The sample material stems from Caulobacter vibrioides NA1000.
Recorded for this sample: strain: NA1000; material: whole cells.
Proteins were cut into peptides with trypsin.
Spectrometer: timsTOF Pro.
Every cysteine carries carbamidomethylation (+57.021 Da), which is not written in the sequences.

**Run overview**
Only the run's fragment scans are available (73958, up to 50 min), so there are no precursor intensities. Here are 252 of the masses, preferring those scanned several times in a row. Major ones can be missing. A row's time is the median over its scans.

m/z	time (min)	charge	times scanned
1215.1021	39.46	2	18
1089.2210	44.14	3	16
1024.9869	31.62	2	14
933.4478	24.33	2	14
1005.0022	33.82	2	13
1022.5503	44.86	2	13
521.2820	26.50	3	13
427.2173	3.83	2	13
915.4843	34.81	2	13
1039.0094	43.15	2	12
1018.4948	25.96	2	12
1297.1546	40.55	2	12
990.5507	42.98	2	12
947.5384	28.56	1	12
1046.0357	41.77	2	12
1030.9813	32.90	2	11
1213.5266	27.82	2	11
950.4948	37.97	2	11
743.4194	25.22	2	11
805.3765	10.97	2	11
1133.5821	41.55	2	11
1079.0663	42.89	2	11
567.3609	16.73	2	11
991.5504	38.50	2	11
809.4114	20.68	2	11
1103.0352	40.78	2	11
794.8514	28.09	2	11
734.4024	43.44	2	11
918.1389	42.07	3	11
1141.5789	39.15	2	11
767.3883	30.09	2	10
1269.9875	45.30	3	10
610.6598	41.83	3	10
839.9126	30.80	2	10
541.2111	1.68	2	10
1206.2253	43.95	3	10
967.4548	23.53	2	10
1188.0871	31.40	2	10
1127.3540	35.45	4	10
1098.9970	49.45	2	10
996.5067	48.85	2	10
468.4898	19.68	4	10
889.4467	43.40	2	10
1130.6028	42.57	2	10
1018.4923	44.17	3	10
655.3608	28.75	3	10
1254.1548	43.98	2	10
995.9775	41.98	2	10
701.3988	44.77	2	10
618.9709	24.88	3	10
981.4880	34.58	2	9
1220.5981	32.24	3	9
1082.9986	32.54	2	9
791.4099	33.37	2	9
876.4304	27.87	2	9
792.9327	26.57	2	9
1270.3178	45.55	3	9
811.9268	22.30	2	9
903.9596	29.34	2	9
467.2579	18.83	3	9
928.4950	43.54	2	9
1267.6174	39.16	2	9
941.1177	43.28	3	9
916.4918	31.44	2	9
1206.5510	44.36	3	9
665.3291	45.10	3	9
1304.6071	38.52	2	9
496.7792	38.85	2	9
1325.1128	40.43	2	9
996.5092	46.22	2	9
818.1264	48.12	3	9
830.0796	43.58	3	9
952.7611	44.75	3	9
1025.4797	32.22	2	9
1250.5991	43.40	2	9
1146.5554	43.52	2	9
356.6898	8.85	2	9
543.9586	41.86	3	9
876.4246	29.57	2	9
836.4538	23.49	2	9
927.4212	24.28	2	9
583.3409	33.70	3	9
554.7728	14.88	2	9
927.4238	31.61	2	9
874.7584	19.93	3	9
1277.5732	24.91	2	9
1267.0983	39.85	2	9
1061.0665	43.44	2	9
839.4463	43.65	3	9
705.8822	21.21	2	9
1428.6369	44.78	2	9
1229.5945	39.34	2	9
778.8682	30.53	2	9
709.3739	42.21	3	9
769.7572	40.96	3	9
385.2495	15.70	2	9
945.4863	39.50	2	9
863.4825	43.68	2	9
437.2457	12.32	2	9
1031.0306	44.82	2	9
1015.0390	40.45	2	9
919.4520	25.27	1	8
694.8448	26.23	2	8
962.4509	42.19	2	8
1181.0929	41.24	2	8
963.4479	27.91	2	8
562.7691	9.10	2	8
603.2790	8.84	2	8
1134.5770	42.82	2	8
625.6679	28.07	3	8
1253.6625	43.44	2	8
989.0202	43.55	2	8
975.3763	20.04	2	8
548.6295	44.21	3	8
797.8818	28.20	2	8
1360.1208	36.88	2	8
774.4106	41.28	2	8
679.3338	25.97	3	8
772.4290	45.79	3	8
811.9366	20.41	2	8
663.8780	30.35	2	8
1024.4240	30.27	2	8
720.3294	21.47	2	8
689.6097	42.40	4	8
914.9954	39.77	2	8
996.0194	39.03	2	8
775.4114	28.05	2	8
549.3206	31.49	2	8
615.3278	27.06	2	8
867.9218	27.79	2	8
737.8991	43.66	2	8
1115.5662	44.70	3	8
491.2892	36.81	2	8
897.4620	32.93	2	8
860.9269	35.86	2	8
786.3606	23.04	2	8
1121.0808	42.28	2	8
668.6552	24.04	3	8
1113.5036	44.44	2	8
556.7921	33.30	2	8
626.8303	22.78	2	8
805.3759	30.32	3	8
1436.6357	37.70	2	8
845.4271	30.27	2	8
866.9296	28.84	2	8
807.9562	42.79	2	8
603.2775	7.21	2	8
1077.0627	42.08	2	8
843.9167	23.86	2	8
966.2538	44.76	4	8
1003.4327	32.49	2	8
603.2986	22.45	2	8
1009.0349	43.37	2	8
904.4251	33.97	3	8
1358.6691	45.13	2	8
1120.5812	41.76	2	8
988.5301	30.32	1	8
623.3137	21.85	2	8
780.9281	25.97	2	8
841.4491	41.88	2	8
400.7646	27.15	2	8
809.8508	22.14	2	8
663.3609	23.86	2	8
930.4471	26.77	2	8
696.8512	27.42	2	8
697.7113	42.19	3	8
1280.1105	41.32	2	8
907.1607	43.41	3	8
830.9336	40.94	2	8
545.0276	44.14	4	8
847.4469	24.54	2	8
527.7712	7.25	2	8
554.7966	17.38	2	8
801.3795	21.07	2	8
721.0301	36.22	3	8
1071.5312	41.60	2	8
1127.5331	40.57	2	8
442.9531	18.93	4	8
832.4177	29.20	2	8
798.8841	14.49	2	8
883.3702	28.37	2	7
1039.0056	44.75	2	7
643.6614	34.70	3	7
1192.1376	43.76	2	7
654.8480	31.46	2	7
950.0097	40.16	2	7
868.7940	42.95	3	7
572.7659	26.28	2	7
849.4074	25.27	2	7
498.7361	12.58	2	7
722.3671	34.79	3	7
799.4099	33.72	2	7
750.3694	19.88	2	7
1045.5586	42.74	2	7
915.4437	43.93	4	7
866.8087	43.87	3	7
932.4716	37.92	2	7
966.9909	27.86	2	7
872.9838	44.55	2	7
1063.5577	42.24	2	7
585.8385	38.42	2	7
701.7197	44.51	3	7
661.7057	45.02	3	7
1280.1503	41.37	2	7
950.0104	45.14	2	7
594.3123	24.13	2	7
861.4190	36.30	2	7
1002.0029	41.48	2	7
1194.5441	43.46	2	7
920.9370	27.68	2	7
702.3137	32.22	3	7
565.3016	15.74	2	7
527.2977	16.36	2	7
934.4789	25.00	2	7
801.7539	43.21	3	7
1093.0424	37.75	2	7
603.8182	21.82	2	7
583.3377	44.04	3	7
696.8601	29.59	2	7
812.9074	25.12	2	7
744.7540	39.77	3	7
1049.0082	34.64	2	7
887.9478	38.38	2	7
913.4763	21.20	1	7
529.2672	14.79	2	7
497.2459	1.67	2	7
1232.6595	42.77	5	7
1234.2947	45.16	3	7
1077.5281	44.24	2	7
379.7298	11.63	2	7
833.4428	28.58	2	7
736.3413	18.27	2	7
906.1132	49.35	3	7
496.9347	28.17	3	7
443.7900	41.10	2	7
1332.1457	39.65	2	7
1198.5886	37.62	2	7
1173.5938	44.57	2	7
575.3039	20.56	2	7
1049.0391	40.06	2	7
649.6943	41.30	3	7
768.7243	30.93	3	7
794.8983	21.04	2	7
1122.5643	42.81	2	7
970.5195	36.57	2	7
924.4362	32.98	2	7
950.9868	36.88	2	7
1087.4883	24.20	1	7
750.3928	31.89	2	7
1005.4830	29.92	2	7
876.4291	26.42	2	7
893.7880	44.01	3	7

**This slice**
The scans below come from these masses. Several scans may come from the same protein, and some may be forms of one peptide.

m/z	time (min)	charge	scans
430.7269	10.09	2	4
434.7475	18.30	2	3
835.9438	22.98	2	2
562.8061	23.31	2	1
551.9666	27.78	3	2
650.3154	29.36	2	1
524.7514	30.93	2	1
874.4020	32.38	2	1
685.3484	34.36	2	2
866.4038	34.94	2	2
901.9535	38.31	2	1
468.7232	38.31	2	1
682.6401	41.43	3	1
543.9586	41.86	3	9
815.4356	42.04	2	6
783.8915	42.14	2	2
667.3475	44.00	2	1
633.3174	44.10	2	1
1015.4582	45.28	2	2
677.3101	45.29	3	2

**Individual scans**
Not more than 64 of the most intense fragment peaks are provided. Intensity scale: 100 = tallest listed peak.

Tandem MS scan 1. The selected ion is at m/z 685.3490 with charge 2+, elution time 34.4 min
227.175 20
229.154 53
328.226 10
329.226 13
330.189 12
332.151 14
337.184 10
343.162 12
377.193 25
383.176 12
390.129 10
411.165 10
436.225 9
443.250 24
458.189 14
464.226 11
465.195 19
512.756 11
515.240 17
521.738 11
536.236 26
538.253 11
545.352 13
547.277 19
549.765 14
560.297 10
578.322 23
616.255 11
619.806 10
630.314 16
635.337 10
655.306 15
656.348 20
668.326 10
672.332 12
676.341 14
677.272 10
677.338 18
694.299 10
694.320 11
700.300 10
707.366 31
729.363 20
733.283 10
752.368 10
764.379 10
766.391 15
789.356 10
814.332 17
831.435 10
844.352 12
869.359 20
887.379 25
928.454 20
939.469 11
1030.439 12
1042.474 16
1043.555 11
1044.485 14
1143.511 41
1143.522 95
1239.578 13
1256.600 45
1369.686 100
Ion assignments: 227.175 -> b2; 229.154 -> y2; 328.226 -> b3; 443.250 -> b4; 464.226 -> y8²⁺; 521.738 -> y9²⁺; 560.297 -> y5; 619.806 -> b11²⁺; 676.341 -> p-H2O²⁺; 707.366 -> y6; 764.379 -> y7; 1042.474 -> y9; 1143.522 -> y10; 1256.600 -> y11; 1369.686 -> p
Proposed peptides: {"ILTDYGFHGHPL": "confident"}

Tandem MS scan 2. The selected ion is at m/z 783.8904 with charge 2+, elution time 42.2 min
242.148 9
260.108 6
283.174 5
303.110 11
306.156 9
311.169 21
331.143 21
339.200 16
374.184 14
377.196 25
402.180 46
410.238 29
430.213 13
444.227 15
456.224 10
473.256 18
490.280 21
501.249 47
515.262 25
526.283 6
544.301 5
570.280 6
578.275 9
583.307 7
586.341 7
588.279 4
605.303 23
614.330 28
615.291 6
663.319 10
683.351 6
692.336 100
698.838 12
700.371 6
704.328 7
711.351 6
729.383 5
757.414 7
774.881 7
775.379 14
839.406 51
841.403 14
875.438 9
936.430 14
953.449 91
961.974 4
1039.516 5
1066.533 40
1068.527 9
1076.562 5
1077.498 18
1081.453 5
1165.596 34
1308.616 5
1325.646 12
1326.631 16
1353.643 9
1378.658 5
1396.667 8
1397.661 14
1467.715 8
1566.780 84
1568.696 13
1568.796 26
Ion assignments: 242.148 -> b3; 260.108 -> internal CV; 303.110 -> internal AAC; 306.156 -> y2; 331.143 -> internal ACV; 374.184 -> a4; 377.196 -> y3; 402.180 -> b4; 444.227 -> internal ACVL; 473.256 -> y4-NH3; 490.280 -> y4; 501.249 -> b5; 583.307 -> y10²⁺; 586.341 -> a6; 588.279 -> y5-NH3; 605.303 -> y5; 614.330 -> b6; 663.319 -> y11²⁺; 692.336 -> y6; 698.838 -> y12²⁺; 711.351 -> b7-NH3; 774.881 -> p-H2O²⁺; 775.379 -> p-NH3²⁺; 839.406 -> y7; 875.438 -> b8; 936.430 -> y8-NH3; 953.449 -> y8; 1066.533 -> y9; 1077.498 -> b10; 1165.596 -> y10; 1308.616 -> y11-NH3; 1325.646 -> y11; 1378.658 -> y12-H2O; 1396.667 -> y12; 1467.715 -> y13; 1566.780 -> p
Proposed peptides: {"VAACVLNFSDLAMR": "confident"}

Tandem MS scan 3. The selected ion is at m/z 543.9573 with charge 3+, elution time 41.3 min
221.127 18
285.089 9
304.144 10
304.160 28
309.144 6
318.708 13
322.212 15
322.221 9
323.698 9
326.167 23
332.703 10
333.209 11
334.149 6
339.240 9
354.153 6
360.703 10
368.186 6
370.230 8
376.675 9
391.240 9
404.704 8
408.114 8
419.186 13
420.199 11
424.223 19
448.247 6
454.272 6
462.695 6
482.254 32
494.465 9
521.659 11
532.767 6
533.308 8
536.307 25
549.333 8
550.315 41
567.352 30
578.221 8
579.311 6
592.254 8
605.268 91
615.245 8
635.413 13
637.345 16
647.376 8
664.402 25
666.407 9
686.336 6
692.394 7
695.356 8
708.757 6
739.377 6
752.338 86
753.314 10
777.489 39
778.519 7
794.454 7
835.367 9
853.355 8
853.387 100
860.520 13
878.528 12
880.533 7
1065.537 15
Ion assignments: 304.160 -> y2; 322.212 -> b3-NH3; 323.698 -> b6-H2O²⁺; 332.703 -> b6²⁺; 339.240 -> b3; 376.675 -> y5²⁺; 419.186 -> y3; 454.272 -> b4; 536.307 -> internal PDLPI; 549.333 -> b5-H2O; 550.315 -> b5-NH3; 567.352 -> b5; 578.221 -> internal FWDE; 605.268 -> y4; 647.376 -> b6-NH3; 664.402 -> b6; 686.336 -> y11-NH3²⁺; 752.338 -> y5; 777.489 -> b7; 835.367 -> y6-H2O; 853.387 -> y6; 860.520 -> b8-H2O; 878.528 -> b8
Proposed peptides: {"LKPDLPITFWDER": "confident"}

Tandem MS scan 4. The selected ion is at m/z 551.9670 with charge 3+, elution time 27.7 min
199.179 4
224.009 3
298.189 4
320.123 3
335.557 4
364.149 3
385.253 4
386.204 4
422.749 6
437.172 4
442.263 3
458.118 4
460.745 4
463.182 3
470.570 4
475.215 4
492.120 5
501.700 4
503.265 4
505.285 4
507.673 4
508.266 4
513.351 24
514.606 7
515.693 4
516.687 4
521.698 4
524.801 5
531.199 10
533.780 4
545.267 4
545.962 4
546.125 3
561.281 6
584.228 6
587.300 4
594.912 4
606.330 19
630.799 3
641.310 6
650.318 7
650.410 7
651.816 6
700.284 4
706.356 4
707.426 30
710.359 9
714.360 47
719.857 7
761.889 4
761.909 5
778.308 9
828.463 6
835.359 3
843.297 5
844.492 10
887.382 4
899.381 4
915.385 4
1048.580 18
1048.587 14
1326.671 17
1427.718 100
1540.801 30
Relative to scan 1, this peptide measures about 284.20 Da heavier. Shifted by that mass, divided by the ion's charge: scan 1's y2 to 513.351 (y4 here), y5 to 844.492 (y7 here), y7 to 1048.580 (y9 here), y8²⁺ to 606.330 (y10²⁺ here), y9 to 1326.671 (y11 here).
Ion assignments: 199.179 -> a2; 422.749 -> y7²⁺; 513.351 -> y4; 545.962 -> p-H2O³⁺; 606.330 -> y10²⁺; 650.410 -> y5; 707.426 -> y6; 714.360 -> y12²⁺; 844.492 -> y7; 1048.580 -> y9; 1326.671 -> y11; 1427.718 -> y12; 1540.801 -> y13
Proposed peptides: {"ILTDYGFHGHPLRK": "confident"}

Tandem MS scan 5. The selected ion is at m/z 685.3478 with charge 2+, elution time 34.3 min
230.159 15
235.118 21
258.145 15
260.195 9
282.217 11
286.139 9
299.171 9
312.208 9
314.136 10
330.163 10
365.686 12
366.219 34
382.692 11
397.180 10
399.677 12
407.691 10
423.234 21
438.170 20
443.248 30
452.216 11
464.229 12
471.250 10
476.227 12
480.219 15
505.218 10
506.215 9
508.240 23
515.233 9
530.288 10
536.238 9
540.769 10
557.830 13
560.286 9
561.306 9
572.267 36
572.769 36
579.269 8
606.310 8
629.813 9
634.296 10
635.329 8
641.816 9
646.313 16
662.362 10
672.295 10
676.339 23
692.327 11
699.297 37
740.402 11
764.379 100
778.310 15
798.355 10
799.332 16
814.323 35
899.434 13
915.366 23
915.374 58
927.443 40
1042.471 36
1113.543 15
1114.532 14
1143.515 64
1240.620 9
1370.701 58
Same precursor as scan 1 and at about the same time. Shared peaks include that scan's b4, y5, y7, y8²⁺, y9 and y10.
Ion assignments: 330.163 -> internal LTD; 382.692 -> y7²⁺; 423.234 -> y4; 443.248 -> b4; 464.229 -> y8²⁺; 505.218 -> internal YGFH; 560.286 -> y5; 572.267 -> y10²⁺; 572.769 -> y10²⁺ isotope; 606.310 -> b5; 676.339 -> p-H2O²⁺; 764.379 -> y7; 927.443 -> y8; 1042.471 -> y9; 1143.515 -> y10
Proposed peptides: {"ILTDYGFHGHPL": "confident"}

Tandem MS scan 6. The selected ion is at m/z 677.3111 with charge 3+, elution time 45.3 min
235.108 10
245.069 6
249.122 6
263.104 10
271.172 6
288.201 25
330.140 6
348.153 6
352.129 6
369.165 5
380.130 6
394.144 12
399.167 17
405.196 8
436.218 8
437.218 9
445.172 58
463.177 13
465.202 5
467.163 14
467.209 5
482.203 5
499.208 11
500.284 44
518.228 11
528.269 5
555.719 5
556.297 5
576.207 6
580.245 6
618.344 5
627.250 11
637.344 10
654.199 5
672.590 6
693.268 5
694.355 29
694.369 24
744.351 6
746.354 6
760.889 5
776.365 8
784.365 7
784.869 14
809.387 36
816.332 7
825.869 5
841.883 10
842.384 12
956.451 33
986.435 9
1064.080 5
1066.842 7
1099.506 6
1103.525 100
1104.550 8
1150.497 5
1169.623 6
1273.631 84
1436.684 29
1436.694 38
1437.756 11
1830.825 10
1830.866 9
Ion assignments: 235.108 -> internal FD-CO; 263.104 -> internal FD; 271.172 -> y2-NH3; 288.201 -> y2; 330.140 -> b3-H2O; 348.153 -> b3; 352.129 -> internal MYG; 394.144 -> internal FDM; 405.196 -> y7²⁺; 445.172 -> b4-H2O; 463.177 -> b4; 500.284 -> y4; 576.207 -> b5-H2O; 637.344 -> y5; 694.369 -> y6; 784.365 -> y13²⁺; 809.387 -> y7; 841.883 -> y14²⁺; 842.384 -> y14²⁺ isotope; 956.451 -> y8; 1103.525 -> y9; 1273.631 -> y11; 1436.694 -> y12
Proposed peptides: {"EAFDMYGIFFDGHPDLR": "confident"}

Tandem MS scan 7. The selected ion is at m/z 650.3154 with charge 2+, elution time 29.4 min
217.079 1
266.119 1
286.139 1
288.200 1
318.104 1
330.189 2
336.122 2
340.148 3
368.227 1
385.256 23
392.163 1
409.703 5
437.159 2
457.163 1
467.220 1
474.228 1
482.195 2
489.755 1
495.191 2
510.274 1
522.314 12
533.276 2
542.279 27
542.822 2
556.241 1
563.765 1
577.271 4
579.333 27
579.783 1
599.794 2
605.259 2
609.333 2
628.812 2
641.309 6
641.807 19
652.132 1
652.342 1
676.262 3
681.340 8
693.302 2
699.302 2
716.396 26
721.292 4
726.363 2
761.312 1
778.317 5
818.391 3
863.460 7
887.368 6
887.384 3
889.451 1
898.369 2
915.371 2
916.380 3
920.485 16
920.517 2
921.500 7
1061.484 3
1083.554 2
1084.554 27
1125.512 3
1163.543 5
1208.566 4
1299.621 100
Ion assignments: 217.079 -> b2; 288.200 -> y2; 368.227 -> y3-NH3; 385.256 -> y3; 437.159 -> b4; 522.314 -> y4; 542.279 -> y9²⁺; 579.333 -> y5; 599.794 -> y10²⁺; 641.309 -> p-H2O²⁺; 641.807 -> p-NH3²⁺; 693.302 -> a6; 716.396 -> y6; 721.292 -> b6; 778.317 -> b7; 863.460 -> y7; 887.384 -> a8; 915.371 -> b8; 920.485 -> y8; 1083.554 -> y9; 1125.512 -> b10; 1299.621 -> p
Proposed peptides: {"TDYGFHGHPLR": "confident"}

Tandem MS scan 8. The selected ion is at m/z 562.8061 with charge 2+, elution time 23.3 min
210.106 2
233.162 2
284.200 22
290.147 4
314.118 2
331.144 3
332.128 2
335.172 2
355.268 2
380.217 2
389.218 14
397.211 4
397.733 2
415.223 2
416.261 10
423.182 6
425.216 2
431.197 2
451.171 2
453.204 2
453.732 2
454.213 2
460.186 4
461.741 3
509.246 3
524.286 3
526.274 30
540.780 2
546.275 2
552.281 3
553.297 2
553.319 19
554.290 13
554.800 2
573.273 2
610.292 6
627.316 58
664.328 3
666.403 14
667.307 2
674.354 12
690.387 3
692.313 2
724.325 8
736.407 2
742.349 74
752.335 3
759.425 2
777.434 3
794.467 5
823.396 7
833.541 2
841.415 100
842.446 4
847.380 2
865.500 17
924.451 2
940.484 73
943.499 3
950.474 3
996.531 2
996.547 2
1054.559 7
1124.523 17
Ion assignments: 284.200 -> b3; 290.147 -> y2; 389.218 -> y3; 461.741 -> y8-H2O²⁺; 509.246 -> y4-NH3; 526.274 -> y4; 554.290 -> p-NH3²⁺; 610.292 -> y5-NH3; 627.316 -> y5; 724.325 -> y6-H2O; 736.407 -> b7; 742.349 -> y6; 823.396 -> y7-H2O; 841.415 -> y7; 940.484 -> y8
Proposed peptides: {"ALVVDTHVDR": "confident"}

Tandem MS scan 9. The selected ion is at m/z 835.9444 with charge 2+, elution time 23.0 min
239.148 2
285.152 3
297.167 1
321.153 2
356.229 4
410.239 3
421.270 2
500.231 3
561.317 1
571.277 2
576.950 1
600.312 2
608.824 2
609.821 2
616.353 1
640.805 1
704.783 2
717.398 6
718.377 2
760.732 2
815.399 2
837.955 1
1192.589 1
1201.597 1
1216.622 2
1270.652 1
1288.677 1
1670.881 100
Ion assignments: 285.152 -> b3; 600.312 -> y11-NH3²⁺; 608.824 -> y11²⁺; 616.353 -> y5; 717.398 -> y6; 815.399 -> y7-NH3; 1216.622 -> y11; 1270.652 -> y12-NH3; 1670.881 -> p
Proposed peptides: {"VNAVAPSTVDTEGVRR": "probable"}

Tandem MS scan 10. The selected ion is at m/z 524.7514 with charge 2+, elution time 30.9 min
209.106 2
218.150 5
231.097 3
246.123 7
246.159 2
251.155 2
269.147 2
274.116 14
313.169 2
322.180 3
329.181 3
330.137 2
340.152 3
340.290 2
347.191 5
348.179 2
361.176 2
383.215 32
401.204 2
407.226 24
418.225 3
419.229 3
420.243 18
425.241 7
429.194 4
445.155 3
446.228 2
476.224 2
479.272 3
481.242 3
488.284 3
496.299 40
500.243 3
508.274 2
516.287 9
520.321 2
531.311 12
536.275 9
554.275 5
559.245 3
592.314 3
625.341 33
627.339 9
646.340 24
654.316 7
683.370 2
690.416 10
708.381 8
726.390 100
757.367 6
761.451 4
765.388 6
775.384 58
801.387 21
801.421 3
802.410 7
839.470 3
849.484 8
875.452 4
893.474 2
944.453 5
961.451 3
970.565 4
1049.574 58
Ion assignments: 218.150 -> y2; 246.123 -> a2; 274.116 -> b2; 329.181 -> y3-H2O; 347.191 -> y3; 401.204 -> y4-NH3; 418.225 -> y4; 429.194 -> internal EDLA; 481.242 -> y8²⁺; 531.311 -> y5; 646.340 -> y6; 757.367 -> y7-H2O; 775.384 -> y7; 944.453 -> y8-NH3; 961.451 -> y8
Proposed peptides: {"SWEDLAEAK": "confident"}

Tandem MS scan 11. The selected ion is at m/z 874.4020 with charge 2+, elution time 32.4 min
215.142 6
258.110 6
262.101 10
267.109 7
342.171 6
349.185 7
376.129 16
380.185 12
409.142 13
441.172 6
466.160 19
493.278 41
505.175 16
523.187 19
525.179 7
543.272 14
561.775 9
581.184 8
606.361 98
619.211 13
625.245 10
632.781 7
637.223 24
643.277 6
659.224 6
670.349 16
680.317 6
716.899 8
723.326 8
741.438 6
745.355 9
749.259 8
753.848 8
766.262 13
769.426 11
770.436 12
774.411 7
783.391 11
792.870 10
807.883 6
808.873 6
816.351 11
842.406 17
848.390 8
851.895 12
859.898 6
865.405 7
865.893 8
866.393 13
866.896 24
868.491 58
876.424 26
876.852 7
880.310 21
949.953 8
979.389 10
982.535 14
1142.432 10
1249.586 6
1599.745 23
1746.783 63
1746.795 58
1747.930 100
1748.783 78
Ion assignments: 215.142 -> a2; 262.101 -> y3; 376.129 -> internal NGGM[+15.9949]; 409.142 -> y4; 466.160 -> y5; 493.278 -> b4; 505.175 -> y6-H2O; 523.187 -> y6; 606.361 -> b5; 619.211 -> y7-H2O; 637.223 -> y7; 766.262 -> y8; 769.426 -> b6; 842.406 -> p-CH4SO²⁺; 865.405 -> p-H2O²⁺; 865.893 -> p-NH3²⁺; 866.393 -> p-NH3²⁺ isotope; 866.896 -> p-NH3²⁺ 2nd isotope; 868.491 -> b7; 880.310 -> y9; 979.389 -> y10; 982.535 -> b8; 1142.432 -> y11
Proposed peptides: {"LEHLLYVNENGGM[+15.9949]GGE": "confident"}

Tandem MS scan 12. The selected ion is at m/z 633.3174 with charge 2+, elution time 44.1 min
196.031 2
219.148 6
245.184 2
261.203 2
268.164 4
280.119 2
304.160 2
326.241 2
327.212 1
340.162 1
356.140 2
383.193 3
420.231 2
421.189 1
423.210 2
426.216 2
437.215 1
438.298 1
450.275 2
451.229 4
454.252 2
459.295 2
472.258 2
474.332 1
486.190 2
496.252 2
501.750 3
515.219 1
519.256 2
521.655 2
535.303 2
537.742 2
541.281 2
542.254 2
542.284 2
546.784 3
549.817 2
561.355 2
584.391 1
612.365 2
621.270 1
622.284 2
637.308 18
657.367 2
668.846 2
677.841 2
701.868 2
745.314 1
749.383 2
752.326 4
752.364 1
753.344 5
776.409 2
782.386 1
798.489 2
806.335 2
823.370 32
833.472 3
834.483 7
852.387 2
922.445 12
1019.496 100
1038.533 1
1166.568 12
Ion assignments: 219.148 -> a2; 268.164 -> internal PVA; 304.160 -> y2; 383.193 -> internal PVAD; 451.229 -> y3; 637.308 -> y4; 752.326 -> y5; 806.335 -> y6-NH3; 823.370 -> y6; 922.445 -> y7; 1019.496 -> y8; 1166.568 -> y9
Proposed peptides: {"VFPVADWFER": "confident"}

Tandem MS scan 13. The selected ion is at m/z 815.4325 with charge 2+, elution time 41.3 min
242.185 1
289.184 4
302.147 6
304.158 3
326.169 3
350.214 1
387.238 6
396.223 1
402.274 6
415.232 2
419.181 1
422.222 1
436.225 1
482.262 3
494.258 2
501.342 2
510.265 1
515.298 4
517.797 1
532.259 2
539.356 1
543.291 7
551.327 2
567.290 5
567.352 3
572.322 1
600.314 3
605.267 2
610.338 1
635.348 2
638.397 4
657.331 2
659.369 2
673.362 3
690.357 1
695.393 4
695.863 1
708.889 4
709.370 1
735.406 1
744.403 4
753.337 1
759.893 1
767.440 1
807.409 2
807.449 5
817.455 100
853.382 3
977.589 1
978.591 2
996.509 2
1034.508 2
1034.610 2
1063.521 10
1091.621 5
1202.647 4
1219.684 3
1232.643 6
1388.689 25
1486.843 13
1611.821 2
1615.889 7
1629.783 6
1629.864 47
Same neutral mass as scan 3, at another charge and at about the same time. The peaks in common include that scan's b5, y2, y3, y4 and y6.
Ion assignments: 242.185 -> b2; 304.158 -> y2; 419.181 -> y3; 532.259 -> y8²⁺; 539.356 -> a5; 567.352 -> b5; 605.267 -> y4; 853.382 -> y6; 1063.521 -> y8; 1388.689 -> y11; 1629.864 -> p
Proposed peptides: {"LKPDLPITFWDER": "probable"}

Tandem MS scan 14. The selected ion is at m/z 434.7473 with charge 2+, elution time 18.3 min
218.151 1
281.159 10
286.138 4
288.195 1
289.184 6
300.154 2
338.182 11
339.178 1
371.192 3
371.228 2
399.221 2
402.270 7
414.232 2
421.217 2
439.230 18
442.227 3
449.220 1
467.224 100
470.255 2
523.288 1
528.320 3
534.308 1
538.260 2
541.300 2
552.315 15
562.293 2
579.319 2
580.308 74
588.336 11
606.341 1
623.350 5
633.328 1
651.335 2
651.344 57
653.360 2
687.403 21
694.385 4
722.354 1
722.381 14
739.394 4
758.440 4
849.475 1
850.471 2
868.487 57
Ion assignments: nothing assigned
Proposed peptides: unknown

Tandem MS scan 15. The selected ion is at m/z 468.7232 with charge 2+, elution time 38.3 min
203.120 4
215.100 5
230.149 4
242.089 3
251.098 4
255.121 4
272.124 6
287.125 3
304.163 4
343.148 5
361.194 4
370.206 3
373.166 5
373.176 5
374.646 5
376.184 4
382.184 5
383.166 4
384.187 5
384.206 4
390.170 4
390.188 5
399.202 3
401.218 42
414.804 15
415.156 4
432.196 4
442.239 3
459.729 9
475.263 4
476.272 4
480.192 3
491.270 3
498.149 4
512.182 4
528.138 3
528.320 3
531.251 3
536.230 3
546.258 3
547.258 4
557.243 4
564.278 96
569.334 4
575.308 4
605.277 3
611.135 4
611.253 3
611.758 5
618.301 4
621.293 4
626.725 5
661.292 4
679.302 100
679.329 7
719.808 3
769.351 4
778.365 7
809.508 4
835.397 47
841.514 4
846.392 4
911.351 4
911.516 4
Ion assignments: 230.149 -> a3; 272.124 -> internal GVD; 304.163 -> y2; 373.176 -> b4; 384.187 -> y3-NH3; 390.170 -> internal YPE; 401.218 -> y3; 536.230 -> b5; 546.258 -> y4-H2O; 547.258 -> y4-NH3; 564.278 -> y4; 661.292 -> y5-H2O; 679.302 -> y5; 778.365 -> y6; 835.397 -> y7
Proposed peptides: {"TGVDYPER": "confident"}

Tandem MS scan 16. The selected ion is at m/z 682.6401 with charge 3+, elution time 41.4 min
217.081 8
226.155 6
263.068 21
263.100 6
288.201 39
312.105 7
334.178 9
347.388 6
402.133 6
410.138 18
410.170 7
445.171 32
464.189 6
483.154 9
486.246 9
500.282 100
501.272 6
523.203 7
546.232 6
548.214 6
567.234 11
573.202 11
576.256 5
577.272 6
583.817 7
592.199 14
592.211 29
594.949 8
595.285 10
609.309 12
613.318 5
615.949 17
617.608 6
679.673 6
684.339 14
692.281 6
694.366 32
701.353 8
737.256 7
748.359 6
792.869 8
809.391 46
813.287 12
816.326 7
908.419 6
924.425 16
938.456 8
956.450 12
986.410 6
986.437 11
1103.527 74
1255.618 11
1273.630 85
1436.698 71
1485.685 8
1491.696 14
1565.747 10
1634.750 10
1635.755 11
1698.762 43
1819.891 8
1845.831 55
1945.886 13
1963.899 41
Compared with scan 6, this peptide measures about 15.99 Da heavier. Shared peaks include scan 6's y2, y4, y6, y7, y8, y9, y11 and y12.
Ion assignments: 263.068 -> internal DM[+15.9949]; 288.201 -> y2; 334.178 -> internal YGI; 410.138 -> internal FDM[+15.9949]; 410.170 -> internal FFD; 445.171 -> b4-H2O; 483.154 -> internal DM[+15.9949]YG; 500.282 -> y4; 573.202 -> internal FDM[+15.9949]Y; 592.211 -> b5-H2O; 615.949 -> y15³⁺; 694.366 -> y6; 809.391 -> y7; 938.456 -> y8-H2O; 956.450 -> y8; 1103.527 -> y9; 1255.618 -> y11-H2O; 1273.630 -> y11; 1436.698 -> y12; 1634.750 -> y14-CH4SO; 1635.755 -> y14-CH4SO isotope; 1698.762 -> y14; 1845.831 -> y15
Proposed peptides: {"EAFDM[+15.9949]YGIFFDGHPDLR": "confident"}

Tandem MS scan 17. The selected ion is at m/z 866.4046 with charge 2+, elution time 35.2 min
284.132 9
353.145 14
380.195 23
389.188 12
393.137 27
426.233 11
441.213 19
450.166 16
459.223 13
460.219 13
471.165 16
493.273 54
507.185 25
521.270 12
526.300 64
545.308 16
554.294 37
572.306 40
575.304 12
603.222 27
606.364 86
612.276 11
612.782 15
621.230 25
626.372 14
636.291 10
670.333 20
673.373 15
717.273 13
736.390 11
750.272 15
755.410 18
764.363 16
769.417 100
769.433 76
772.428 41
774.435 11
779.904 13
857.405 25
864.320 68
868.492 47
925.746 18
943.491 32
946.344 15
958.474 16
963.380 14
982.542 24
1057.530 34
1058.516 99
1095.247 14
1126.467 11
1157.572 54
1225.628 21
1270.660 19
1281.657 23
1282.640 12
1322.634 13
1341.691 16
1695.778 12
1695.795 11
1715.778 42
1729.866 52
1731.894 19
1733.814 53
Relative to scan 11, this peptide measures about 15.99 Da lighter. Recurring here: that scan's b4, b5, b6, b7 and b8. Moved by the same mass: that scan's y4 to 393.137, y5 to 450.166, y6 to 507.185, y7 to 621.230, y8 to 750.272.
Ion assignments: 380.195 -> b3; 393.137 -> y4; 450.166 -> y5; 493.273 -> b4; 507.185 -> y6; 603.222 -> y7-H2O; 606.364 -> b5; 621.230 -> y7; 670.333 -> b12²⁺; 750.272 -> y8; 764.363 -> b14²⁺; 769.417 -> b6; 857.405 -> p-H2O²⁺; 864.320 -> y9; 868.492 -> b7; 946.344 -> y10-NH3; 963.380 -> y10; 982.542 -> b8; 1126.467 -> y11; 1225.628 -> b10; 1282.640 -> b11; 1322.634 -> b12-NH3
Proposed peptides: {"LEHLLYVNENGGMGGE": "confident"}

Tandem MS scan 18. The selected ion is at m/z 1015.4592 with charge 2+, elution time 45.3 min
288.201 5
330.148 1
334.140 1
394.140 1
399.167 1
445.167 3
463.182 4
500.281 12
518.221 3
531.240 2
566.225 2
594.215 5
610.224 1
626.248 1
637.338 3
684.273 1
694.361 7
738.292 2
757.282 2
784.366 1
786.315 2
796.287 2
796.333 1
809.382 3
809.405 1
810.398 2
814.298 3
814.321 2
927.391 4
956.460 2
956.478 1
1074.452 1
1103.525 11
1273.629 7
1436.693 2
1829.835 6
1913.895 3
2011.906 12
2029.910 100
The same neutral mass as scan 6, at another charge and at about the same time. The peaks in common include that scan's y5, y6, y7, y8, y9, y11, y12 and y13²⁺.
Ion assignments: 288.201 -> y2; 330.148 -> b3-H2O; 334.140 -> internal AFD; 394.140 -> internal FDM; 445.167 -> b4-H2O; 463.182 -> b4; 500.281 -> y4; 566.225 -> a5; 594.215 -> b5; 637.338 -> y5; 694.361 -> y6; 757.282 -> b6; 784.366 -> y13²⁺; 786.315 -> a7; 796.287 -> b7-H2O; 809.382 -> y7; 814.298 -> b7; 927.391 -> b8; 956.460 -> y8; 1074.452 -> b9; 1103.525 -> y9; 1273.629 -> y11; 1436.693 -> y12; 1829.835 -> y15; 2029.910 -> p
Proposed peptides: {"EAFDMYGIFFDGHPDLR": "confident"}

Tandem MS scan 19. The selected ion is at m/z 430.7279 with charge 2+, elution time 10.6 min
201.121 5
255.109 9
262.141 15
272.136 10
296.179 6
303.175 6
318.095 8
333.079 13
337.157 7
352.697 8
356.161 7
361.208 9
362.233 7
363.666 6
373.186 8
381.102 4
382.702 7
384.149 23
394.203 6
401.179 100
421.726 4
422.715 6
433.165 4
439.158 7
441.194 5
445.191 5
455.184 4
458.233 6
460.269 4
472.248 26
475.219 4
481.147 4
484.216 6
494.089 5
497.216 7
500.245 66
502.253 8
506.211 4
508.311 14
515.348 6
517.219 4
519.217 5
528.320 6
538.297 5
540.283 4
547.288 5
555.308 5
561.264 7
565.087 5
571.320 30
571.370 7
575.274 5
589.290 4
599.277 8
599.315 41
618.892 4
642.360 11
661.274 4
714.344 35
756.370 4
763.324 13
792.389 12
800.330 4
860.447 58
Ion assignments: 255.109 -> b2-NH3; 262.141 -> y2; 272.136 -> b2; 361.208 -> y3; 373.186 -> a3; 384.149 -> b3-NH3; 401.179 -> b3; 421.726 -> p-H2O²⁺; 472.248 -> a4; 500.245 -> b4; 571.320 -> a5; 599.315 -> b5; 714.344 -> b6; 860.447 -> p
Proposed peptides: {"RDEVVDK": "confident"}

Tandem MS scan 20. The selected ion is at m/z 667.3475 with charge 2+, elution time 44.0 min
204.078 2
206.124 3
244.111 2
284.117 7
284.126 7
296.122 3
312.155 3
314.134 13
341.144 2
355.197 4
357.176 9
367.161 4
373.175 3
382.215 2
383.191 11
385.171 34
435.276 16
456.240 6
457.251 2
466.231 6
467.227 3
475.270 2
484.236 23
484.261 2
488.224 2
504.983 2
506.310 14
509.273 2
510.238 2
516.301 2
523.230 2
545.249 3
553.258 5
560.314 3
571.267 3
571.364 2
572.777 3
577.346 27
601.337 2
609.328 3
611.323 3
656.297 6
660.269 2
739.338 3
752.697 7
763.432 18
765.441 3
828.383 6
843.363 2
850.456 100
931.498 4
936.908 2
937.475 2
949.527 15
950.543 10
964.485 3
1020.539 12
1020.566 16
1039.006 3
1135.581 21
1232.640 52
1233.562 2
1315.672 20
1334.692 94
Ion assignments: 284.126 -> internal PDA; 296.122 -> b3-H2O; 314.134 -> b3; 357.176 -> a4; 367.161 -> b4-H2O; 382.215 -> y6²⁺; 383.191 -> internal PDAV; 385.171 -> b4; 435.276 -> y3; 466.231 -> b5-H2O; 475.270 -> y8²⁺; 484.236 -> b5; 506.310 -> y4; 553.258 -> b6-H2O; 560.314 -> y5-NH3; 571.267 -> b6; 577.346 -> y5; 739.338 -> b7-H2O; 763.432 -> y6; 828.383 -> b8; 850.456 -> y7; 931.498 -> y8-H2O; 949.527 -> y8; 1020.566 -> y9; 1135.581 -> y10; 1232.640 -> y11
Proposed peptides: {"TPDAVSWAAFLR": "confident"}

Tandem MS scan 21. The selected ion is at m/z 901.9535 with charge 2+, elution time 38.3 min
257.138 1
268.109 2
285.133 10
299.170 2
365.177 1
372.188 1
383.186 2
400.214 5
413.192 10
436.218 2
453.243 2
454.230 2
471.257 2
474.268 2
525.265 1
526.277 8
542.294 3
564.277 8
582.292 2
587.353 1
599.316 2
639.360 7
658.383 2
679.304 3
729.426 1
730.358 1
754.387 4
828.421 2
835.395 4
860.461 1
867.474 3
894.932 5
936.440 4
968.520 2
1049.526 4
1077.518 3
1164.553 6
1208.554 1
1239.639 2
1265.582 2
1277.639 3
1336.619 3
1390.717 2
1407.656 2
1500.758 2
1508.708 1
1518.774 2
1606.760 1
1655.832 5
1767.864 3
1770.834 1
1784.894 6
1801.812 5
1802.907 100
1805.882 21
Compared with scan 15, the neutral mass is about 866.46 Da heavier. Shared peaks include scan 15's y4, y5 and y7. Shifted by that mass: scan 15's b4 to 1239.639 (b11 here).
Ion assignments: 257.138 -> a2; 285.133 -> b2; 413.192 -> b3; 525.265 -> y9²⁺; 526.277 -> b4; 564.277 -> y4; 639.360 -> b5; 679.304 -> y5; 754.387 -> b6; 828.421 -> y14²⁺; 835.395 -> y7; 867.474 -> b7; 936.440 -> y8; 968.520 -> b8; 1049.526 -> y9; 1164.553 -> y10; 1239.639 -> b11; 1277.639 -> y11; 1390.717 -> y12; 1500.758 -> y13-H2O; 1518.774 -> y13; 1655.832 -> y14; 1802.907 -> p
Proposed peptides: {"FHQLIDLTGVDYPER": "confident"}

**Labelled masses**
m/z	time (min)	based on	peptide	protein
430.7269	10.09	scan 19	RDEVVDK	CCNA_02521
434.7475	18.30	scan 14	unknown	-
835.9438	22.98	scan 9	VNAVAPSTVDTEGVRR	D-xylose 1-dehydrogenase (A0A0H3CAJ4)
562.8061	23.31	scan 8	ALVVDTHVDR	Endonuclease III (A0A0H3C8V2)
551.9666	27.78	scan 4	ILTDYGFHGHPLRK	nuoC
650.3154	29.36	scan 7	TDYGFHGHPLR	nuoC
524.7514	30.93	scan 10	SWEDLAEAK	Endonuclease III (A0A0H3C8V2)
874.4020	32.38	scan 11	LEHLLYVNENGGM[+15.9949]GGE	sixA
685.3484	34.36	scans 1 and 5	ILTDYGFHGHPL	nuoC
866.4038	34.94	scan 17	LEHLLYVNENGGMGGE	sixA
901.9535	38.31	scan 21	FHQLIDLTGVDYPER	nuoC
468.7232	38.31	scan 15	TGVDYPER	nuoC
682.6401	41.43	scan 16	EAFDM[+15.9949]YGIFFDGHPDLR	nuoC
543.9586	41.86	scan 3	LKPDLPITFWDER	CCNA_02521
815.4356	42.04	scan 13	LKPDLPITFWDER	CCNA_02521
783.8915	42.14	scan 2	VAACVLNFSDLAMR	Endonuclease III (A0A0H3C8V2)
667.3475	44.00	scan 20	TPDAVSWAAFLR	Endonuclease III (A0A0H3C8V2)
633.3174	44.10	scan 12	VFPVADWFER	nuoC
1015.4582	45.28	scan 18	EAFDMYGIFFDGHPDLR	nuoC
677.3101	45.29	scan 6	EAFDMYGIFFDGHPDLR	nuoC

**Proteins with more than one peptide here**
- Scans 1, 4, 5, 6, 7, 12, 15, 16, 18 and 21: 7 peptides of NADH-quinone oxidoreductase subunit C (nuoC, Q9A6X2). These scans cover residues 53-67, 104-130 and 132-145 of its 197 residues.
- Scans 2, 8, 10 and 20: 4 peptides of Endonuclease III (CCNA_02355, A0A0H3C8V2). These scans cover residues 47-58, 65-73 and 135-158 of its 241 residues.
- Scans 3, 13 and 19: 2 peptides of Putative pre-16S rRNA nuclease (CCNA_02521, B8GZJ7). These scans cover residues 100-112 and 133-139 of its 156 residues.